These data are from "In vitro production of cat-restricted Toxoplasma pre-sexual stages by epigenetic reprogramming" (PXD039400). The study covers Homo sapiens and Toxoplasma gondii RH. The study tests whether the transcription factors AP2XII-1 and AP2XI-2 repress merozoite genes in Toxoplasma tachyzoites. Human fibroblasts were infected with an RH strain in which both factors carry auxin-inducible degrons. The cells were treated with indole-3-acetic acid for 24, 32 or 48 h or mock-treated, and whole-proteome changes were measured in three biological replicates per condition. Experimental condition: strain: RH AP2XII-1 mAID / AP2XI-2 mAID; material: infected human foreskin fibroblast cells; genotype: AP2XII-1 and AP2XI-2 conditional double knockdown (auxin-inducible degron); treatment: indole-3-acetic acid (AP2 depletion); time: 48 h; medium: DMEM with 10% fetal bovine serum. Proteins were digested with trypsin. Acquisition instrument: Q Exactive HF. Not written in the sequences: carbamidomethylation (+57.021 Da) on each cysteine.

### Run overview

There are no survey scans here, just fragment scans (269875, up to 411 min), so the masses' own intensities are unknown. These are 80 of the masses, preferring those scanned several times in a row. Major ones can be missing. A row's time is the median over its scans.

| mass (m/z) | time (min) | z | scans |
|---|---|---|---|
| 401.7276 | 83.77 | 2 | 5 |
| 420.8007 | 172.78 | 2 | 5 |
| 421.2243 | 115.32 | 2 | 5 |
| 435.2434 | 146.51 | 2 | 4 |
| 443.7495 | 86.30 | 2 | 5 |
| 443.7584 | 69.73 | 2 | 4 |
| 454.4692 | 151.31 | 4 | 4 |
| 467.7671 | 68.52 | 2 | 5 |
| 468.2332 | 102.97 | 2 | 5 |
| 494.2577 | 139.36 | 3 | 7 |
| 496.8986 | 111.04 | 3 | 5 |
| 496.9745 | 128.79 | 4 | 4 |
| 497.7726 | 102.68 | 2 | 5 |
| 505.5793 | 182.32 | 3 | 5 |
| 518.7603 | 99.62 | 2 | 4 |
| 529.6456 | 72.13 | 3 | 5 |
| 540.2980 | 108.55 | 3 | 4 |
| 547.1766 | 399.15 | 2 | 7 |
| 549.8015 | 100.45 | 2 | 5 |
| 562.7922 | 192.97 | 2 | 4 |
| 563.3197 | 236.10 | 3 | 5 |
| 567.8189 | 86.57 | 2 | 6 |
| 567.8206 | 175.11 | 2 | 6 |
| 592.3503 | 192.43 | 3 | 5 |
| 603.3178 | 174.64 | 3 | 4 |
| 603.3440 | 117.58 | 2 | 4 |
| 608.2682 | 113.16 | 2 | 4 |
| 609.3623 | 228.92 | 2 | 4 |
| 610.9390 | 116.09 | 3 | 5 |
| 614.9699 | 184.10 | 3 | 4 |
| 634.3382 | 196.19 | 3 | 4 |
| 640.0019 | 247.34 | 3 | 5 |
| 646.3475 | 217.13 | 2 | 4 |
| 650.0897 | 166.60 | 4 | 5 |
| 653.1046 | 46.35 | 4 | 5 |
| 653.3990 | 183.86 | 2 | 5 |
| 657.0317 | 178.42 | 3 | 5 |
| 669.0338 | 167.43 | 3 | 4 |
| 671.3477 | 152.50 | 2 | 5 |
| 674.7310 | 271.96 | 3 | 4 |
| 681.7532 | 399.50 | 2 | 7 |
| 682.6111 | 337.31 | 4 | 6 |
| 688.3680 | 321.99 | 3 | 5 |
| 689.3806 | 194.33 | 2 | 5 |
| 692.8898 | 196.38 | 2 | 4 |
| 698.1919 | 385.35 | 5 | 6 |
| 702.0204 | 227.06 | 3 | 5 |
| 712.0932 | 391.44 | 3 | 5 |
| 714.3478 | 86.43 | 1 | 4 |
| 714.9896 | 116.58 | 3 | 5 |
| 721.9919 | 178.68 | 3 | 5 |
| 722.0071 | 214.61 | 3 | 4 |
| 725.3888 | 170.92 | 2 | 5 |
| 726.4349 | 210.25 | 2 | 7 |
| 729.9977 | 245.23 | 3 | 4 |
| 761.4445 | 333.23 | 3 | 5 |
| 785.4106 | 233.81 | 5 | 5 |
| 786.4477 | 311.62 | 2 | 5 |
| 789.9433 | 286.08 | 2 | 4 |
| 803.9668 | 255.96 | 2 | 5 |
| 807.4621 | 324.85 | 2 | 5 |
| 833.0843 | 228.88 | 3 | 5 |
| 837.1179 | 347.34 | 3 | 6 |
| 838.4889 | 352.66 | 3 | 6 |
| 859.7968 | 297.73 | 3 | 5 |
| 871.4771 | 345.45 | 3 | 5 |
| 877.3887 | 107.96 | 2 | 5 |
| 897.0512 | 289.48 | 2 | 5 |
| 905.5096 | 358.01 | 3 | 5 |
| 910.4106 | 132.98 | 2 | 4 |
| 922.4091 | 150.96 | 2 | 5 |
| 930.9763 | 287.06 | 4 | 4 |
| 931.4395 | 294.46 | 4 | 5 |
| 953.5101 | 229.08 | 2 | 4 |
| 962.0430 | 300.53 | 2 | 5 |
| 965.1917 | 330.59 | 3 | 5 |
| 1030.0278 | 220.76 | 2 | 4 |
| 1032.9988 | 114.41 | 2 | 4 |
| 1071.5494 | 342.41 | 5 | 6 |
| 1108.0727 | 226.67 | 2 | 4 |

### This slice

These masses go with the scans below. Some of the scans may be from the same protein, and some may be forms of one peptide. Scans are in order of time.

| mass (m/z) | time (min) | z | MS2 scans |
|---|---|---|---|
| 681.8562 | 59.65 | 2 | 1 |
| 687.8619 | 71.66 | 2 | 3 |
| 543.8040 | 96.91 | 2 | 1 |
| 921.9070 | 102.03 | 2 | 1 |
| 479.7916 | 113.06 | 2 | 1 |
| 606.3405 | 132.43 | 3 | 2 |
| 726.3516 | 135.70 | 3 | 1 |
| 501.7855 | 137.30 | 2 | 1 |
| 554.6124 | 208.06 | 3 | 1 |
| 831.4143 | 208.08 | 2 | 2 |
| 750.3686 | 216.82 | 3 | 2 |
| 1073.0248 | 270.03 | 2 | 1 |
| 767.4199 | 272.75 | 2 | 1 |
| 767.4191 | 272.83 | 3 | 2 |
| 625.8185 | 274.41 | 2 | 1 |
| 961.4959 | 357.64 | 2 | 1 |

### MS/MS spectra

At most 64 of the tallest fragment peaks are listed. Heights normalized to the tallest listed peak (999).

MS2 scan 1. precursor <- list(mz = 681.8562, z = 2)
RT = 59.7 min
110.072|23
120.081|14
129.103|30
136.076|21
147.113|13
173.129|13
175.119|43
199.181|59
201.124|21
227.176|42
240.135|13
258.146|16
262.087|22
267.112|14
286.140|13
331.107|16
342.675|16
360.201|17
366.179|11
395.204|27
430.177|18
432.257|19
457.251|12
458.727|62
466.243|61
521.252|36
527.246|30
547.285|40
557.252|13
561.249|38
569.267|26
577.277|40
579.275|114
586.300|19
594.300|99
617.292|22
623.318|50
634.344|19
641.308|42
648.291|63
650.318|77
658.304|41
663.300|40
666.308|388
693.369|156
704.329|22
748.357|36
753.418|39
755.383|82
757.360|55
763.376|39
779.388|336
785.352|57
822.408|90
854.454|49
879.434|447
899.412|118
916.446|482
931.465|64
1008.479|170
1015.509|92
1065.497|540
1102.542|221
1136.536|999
Identified fragments:
immonium Y 136.076
y1 175.119
a2 199.181
b2 227.176
int. GEV 286.140
y3 395.204
y4 466.243
y5-NH3 577.277
y5 594.300
y6 693.369
y7 822.408
y8 879.434
y9 1008.479
y10 1065.497
y11 1136.536
Ranked matches:
  LLAGEGEVQAYGR [firm, 99%]
Probable second peptide in the scan: NM(+15.99)SVHLSPCFR/2 at m/z 682.32, with b2 262.087, y4 579.275, y5 666.308, y6 779.388, y7 916.446, y9 1102.542

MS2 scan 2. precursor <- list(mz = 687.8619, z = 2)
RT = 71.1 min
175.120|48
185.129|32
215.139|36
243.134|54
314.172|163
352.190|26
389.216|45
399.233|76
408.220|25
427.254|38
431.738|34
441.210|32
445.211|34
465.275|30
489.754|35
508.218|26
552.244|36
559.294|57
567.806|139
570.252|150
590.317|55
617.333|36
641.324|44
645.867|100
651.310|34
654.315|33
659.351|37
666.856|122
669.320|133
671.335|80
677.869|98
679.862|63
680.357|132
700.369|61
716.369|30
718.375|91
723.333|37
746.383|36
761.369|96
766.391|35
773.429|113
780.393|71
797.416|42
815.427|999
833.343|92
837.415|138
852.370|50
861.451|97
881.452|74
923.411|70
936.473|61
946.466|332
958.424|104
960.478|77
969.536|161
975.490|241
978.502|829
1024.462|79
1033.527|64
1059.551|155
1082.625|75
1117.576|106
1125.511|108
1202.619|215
Identified fragments: none
Ranked matches: no peptide assigned

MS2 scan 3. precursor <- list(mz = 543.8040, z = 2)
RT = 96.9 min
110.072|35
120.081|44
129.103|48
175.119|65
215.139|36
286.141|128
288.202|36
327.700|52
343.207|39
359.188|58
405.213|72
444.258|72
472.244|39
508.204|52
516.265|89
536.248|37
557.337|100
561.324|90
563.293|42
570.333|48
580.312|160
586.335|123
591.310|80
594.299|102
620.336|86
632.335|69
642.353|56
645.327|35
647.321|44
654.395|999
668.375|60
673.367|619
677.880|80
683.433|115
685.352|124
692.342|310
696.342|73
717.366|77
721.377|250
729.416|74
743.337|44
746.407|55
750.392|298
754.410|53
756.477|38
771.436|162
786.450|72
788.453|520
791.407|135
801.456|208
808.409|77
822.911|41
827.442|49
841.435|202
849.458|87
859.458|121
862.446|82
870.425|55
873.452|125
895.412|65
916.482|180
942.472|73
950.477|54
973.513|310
Identified fragments:
immonium F 120.081
y1 175.119
b3 286.141
y6²⁺ 327.700
y3 343.207
y4 444.258
y5 557.337
y6 654.395
y7 801.456
b8 841.435
y8 916.482
y9 973.513
Ranked matches:
  LGDFPLTPAR [firm, 99%]

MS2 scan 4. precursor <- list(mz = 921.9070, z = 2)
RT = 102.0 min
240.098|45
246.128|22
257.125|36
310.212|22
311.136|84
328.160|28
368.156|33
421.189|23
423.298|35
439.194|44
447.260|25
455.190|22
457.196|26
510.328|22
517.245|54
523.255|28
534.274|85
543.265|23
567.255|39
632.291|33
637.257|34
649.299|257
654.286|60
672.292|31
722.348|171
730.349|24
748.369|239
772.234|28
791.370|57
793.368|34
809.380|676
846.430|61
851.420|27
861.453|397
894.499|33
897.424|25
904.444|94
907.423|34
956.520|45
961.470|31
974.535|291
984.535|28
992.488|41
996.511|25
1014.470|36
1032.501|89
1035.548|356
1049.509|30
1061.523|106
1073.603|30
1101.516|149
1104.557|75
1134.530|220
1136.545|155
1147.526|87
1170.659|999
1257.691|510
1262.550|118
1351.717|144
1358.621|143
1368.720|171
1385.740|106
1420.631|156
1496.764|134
Identified fragments:
a2 246.128
b3 421.189
y5 632.291
y7 846.430
y8 961.470
y9-H2O 1014.470
y9 1032.501
y10 1147.526
y11 1262.550
y13 1420.631
Ranked matches:
  CLFSADDADTLEAQER selected as M+2 [fair, 75%]
  something unlisted [speculative, 25%]

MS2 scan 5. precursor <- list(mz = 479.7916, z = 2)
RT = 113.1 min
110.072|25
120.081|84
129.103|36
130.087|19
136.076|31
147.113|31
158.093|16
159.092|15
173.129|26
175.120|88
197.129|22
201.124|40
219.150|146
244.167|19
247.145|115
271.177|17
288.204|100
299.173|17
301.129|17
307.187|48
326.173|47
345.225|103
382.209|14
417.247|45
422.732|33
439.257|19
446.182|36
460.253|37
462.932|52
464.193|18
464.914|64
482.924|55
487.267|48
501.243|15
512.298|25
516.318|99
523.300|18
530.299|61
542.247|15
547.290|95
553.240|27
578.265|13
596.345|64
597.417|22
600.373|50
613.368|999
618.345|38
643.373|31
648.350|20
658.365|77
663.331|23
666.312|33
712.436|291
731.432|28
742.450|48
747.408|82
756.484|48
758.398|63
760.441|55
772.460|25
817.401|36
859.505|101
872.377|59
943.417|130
Identified fragments:
immonium F 120.081
y1-NH3 158.093
y1 175.120
int. VP 197.129
a2 219.150
b2 247.145
y2-NH3 271.177
y2 288.204
y5²⁺ 307.187
int. PVE 326.173
y3 417.247
int. PVEL 439.257
y4 516.318
y5-NH3 596.345
y5 613.368
y6 712.436
y7 859.505
Ranked matches:
  VFVPVELR [firm, 99%]

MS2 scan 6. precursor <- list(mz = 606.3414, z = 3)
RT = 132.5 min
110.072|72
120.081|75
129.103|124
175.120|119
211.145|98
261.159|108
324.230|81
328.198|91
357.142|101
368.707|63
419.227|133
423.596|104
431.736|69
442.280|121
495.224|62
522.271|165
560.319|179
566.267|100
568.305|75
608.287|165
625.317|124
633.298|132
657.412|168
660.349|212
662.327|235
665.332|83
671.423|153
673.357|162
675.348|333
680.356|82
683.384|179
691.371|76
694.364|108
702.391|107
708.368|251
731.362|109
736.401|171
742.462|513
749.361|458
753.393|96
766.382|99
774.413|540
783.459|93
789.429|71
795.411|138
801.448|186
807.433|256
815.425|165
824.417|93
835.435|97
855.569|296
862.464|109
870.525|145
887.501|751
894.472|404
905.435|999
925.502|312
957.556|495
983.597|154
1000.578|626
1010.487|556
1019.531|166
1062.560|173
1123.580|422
Identified fragments:
immonium H 110.072
y1 175.120
y5 568.305
y12²⁺ 660.349
y13-NH3²⁺ 708.368
y7 824.417
y9 1010.487
y10 1123.580
Ranked matches:
  TALVLPVIDAQQAHANR [good, 90%]

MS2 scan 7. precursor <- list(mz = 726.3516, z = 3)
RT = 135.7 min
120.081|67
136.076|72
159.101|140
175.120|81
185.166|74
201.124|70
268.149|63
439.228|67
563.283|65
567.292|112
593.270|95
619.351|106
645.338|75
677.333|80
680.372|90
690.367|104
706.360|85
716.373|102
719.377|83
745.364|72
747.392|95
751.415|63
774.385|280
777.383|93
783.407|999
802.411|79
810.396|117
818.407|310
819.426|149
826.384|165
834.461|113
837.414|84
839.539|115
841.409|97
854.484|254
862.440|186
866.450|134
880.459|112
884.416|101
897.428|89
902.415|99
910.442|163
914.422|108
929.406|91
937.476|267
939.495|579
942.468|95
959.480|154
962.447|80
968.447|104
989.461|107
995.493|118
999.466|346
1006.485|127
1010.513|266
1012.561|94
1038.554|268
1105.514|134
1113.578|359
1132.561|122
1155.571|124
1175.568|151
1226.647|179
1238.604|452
Identified fragments: none
Ranked matches: unknown

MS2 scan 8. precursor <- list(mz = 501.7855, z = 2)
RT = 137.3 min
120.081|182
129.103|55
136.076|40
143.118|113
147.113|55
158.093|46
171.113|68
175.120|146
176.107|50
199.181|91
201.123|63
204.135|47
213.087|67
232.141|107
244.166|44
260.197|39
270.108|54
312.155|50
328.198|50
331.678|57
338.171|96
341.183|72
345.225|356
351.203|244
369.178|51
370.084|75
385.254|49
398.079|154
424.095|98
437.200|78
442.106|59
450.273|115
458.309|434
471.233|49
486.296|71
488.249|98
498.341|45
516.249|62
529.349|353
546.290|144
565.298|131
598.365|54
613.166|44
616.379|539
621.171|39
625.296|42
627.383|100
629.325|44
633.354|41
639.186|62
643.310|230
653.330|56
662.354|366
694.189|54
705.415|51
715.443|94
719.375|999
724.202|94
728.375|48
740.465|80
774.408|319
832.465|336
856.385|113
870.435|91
Identified fragments:
immonium F 120.081
y1-H2O 129.103
a2 143.118
y1 147.113
b2 171.113
y2 204.135
int. GPD 270.108
int. PDV 312.155
y6²⁺ 331.678
y3 351.203
int. GPDV 369.178
y4 450.273
int. PDVFG 516.249
y5 565.298
y6 662.354
y7 719.375
y8 832.465
Ranked matches:
  GLLGPDVFGK [firm, 99%]

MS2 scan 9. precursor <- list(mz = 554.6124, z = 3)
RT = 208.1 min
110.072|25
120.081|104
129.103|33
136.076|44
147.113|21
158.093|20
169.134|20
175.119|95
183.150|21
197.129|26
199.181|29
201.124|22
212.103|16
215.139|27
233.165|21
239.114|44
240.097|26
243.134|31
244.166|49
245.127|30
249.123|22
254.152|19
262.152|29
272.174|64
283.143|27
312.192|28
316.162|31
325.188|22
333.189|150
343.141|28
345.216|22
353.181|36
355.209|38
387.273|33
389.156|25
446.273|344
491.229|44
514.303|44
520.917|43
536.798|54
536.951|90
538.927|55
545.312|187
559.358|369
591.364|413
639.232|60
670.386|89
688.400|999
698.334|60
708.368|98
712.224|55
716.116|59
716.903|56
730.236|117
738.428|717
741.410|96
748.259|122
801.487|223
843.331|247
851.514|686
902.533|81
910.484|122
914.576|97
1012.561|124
Identified fragments:
a3 158.093
y1 175.119
int. IE-CO 215.139
int. IE 243.134
y2-NH3 245.127
y2 262.152
y3-NH3 316.162
y3 333.189
y4 446.273
y5 559.358
y6-H2O 670.386
y6 688.400
b8 748.259
y7 801.487
b9-H2O 843.331
y8 914.576
Ranked matches:
  GAGTDEGCLIEILASR [firm, 99%]
Probable second peptide in the scan: QQLFGFLVR/2 at m/z 554.32, with y3 387.273, y5 591.364, y6 738.428, y7 851.514

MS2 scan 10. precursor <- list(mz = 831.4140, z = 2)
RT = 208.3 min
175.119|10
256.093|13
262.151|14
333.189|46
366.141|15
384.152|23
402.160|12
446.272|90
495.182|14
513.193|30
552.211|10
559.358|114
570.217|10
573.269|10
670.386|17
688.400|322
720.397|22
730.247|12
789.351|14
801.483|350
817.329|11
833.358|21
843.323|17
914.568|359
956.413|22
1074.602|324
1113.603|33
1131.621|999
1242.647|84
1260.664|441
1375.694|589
The same neutral mass as scan 9, at another charge and at about the same time. The peaks in common include scan 9's y1, y2, y3, y4, y5, y6, y7 and y8.
Identified fragments:
y1 175.119
y2 262.151
y3 333.189
b5-H2O 384.152
b5 402.160
y4 446.272
b6-H2O 513.193
y5 559.358
b7-H2O 570.217
y6-H2O 670.386
y6 688.400
b8-H2O 730.247
y7 801.483
y8 914.568
b10-H2O 956.413
y9 1074.602
y10-H2O 1113.603
y10 1131.621
y11-H2O 1242.647
y11 1260.664
y12 1375.694
Ranked matches:
  GAGTDEGCLIEILASR [firm, 99%]

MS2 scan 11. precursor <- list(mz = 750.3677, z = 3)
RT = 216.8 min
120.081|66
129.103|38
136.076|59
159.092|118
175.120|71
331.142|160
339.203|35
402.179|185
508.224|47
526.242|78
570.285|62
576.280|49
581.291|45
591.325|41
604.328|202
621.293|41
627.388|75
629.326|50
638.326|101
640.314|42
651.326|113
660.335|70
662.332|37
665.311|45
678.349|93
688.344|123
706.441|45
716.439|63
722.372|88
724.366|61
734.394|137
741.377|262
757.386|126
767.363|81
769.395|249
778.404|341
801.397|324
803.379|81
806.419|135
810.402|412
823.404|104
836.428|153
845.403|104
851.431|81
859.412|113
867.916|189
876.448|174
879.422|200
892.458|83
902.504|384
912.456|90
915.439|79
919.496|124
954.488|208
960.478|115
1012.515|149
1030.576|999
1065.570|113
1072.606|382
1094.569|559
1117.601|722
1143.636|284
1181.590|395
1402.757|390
Identified fragments:
immonium F 120.081
immonium Y 136.076
immonium W 159.092
y1 175.120
b3 331.142
b4 402.179
int. PFGHS 526.242
y11-NH3²⁺ 651.326
y12²⁺ 688.344
y14-CH4SO²⁺ 778.404
y14-H2O²⁺ 801.397
y14²⁺ 810.402
y15-NH3²⁺ 859.412
y15²⁺ 867.916
y9-CH4SO 1030.576
y9 1094.569
y10-CH4SO 1117.601
y10 1181.590
Ranked matches:
  SGWAIDPFGHSPTM(+15.99)AYLLNR [good, 90%]

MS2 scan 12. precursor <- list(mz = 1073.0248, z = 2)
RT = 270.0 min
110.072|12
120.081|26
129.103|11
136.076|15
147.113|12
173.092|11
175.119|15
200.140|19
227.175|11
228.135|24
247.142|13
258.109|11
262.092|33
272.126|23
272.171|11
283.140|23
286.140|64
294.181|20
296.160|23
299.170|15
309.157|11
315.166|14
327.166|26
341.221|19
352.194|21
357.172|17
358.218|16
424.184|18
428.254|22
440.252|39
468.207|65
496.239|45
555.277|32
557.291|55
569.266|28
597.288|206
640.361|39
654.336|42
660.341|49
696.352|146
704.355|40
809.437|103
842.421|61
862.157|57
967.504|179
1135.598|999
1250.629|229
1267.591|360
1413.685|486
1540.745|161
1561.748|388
Identified fragments:
immonium F 120.081
y1-H2O 129.103
immonium Y 136.076
y1 147.113
a2 173.092
int. VF 247.142
int. GDV 272.126
int. LGD 286.140
y2 294.181
b3-H2O 296.160
int. PASA 327.166
int. PASAL 440.252
b5-H2O 468.207
y4 496.239
y5 597.288
y6 696.352
y7 809.437
y9 967.504
y11 1135.598
y12 1250.629
y13 1413.685
Ranked matches:
  EALGDVFYDPASALVTSDFK [firm, 99%]

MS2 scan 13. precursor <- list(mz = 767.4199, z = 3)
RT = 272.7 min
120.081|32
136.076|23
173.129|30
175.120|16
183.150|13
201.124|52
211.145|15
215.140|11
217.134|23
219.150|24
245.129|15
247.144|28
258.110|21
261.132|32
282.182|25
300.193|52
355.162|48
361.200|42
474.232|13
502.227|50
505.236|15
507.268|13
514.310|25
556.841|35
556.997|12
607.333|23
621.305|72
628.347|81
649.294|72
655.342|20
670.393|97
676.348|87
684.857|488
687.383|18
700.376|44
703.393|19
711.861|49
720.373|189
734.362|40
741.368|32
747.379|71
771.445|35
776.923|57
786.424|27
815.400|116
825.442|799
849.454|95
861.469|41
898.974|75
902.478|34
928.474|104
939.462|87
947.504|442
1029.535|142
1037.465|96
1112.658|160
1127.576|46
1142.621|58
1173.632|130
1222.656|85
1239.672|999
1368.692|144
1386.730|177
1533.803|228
Identified fragments:
immonium F 120.081
a2 173.129
int. LP-CO 183.150
b2 201.124
int. LP 211.145
int. LT 215.140
int. FP-CO 217.134
int. FP 245.129
int. EQ 258.110
b3-H2O 282.182
b3 300.193
int. PEQ 355.162
int. PEQF 502.227
y4 514.310
y6 700.376
y7 815.400
y9 1029.535
y10 1142.621
y11-NH3 1222.656
y11 1239.672
y12 1386.730
y13 1533.803
Ranked matches:
  SIVLPEQFFPLTIDADRPNK [firm, 99%]

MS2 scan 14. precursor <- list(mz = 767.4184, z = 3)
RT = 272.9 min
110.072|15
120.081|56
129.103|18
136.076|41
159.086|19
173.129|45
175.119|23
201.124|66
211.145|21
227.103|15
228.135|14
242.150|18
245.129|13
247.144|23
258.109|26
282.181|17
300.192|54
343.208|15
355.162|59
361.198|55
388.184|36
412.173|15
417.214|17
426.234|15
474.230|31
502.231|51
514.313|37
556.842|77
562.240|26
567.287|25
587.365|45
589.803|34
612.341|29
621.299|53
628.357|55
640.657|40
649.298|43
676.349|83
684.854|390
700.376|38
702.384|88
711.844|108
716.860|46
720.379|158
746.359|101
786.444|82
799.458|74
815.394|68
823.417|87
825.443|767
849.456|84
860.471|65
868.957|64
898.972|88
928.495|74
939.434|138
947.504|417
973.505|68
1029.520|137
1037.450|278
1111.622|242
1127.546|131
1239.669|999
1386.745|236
Same precursor as scan 13 and at about the same time. Recurring here: that scan's b2, b3, y4, y6, y7, y9, y11 and y12.
Identified fragments:
immonium F 120.081
y1-H2O 129.103
a2 173.129
b2 201.124
b3-H2O 282.181
b3 300.192
int. PEQ 355.162
int. PEQF 502.231
y4 514.313
int. PEQFF 649.298
y12-H2O²⁺ 684.854
y6 700.376
y7 815.394
y8 928.495
y9 1029.520
y11 1239.669
y12 1386.745
Ranked matches:
  SIVLPEQFFPLTIDADRPNK [good, 90%]

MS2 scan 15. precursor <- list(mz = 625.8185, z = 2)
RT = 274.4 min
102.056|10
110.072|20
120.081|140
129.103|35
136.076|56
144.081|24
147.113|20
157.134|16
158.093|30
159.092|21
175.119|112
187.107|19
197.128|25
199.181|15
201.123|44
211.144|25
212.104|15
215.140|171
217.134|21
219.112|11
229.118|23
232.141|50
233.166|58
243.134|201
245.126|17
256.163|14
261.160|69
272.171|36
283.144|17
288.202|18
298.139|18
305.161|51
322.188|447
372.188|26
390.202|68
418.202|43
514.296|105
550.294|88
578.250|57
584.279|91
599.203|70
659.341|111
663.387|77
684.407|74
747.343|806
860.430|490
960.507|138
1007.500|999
Identified fragments:
immonium E 102.056
immonium F 120.081
immonium Y 136.076
y1-NH3 158.093
y1 175.119
a2 215.140
int. FL-CO 233.166
b2 243.134
int. FL 261.160
y2-NH3 305.161
y2 322.188
b3-H2O 372.188
b3 390.202
y4 584.279
y5 747.343
y6 860.430
y7 1007.500
Ranked matches:
  LEFLYFDFR selected as M+1 [firm, 99%]

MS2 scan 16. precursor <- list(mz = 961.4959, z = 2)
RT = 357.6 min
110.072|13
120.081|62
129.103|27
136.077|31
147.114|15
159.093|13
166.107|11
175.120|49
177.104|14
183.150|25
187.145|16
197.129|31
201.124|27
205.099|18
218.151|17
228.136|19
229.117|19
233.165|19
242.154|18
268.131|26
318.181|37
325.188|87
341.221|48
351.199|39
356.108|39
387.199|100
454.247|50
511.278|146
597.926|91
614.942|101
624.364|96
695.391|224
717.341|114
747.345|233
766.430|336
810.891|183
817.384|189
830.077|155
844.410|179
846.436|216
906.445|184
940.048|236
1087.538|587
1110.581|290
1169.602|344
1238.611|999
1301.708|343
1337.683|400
Identified fragments: none
Ranked matches: no reliable match

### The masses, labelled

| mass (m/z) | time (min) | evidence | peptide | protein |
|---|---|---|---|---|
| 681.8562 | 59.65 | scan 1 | LLAGEGEVQAYGR | Zinc finger PHD-type domain-containing protein (B9Q6B6) |
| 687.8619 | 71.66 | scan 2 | unknown | - |
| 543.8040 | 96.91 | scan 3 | LGDFPLTPAR | Zinc finger PHD-type domain-containing protein (B9Q6B6) |
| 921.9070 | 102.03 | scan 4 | CLFSADDADTLEAQER selected as M+2 (uncertain) | Zinc finger PHD-type domain-containing protein (B9Q6B6), if the peptide is right |
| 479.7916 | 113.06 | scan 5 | VFVPVELR | Zinc finger PHD-type domain-containing protein (B9Q6B6) |
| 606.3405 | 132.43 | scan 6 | TALVLPVIDAQQAHANR | Zinc finger PHD-type domain-containing protein (B9Q6B6) |
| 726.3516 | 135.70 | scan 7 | unknown | - |
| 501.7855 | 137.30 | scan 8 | GLLGPDVFGK | Zinc finger PHD-type domain-containing protein (B9Q6B6) |
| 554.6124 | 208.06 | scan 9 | GAGTDEGCLIEILASR | ANXA4 |
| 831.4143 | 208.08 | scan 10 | GAGTDEGCLIEILASR | ANXA4 |
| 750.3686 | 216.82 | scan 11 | SGWAIDPFGHSPTM(+15.99)AYLLNR | MAN2A1 |
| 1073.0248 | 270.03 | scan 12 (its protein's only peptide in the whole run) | EALGDVFYDPASALVTSDFK | peptidylprolyl isomerase (B6KJ95) (rests on one peptide) |
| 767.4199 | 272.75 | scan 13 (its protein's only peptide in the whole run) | SIVLPEQFFPLTIDADRPNK | Uncharacterized protein (A0A0F7V3I0) (rests on one peptide) |
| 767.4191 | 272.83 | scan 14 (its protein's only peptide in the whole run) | SIVLPEQFFPLTIDADRPNK | Uncharacterized protein (A0A0F7V3I0) (rests on one peptide) |
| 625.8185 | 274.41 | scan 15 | LEFLYFDFR selected as M+1 | Zinc finger PHD-type domain-containing protein (B9Q6B6) |
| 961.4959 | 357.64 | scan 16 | unknown | - |

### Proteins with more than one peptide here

- Scans 1, 3, 5, 6, 8 and 15: 6 peptides of Zinc finger PHD-type domain-containing protein (BN1205_019180, B9Q6B6, Toxoplasma gondii). These scans cover residues 477-489, 1013-1020, 1205-1214, 1379-1387, 1796-1805 and 1848-1864 of its 1988 residues. Scan 4 may belong here too.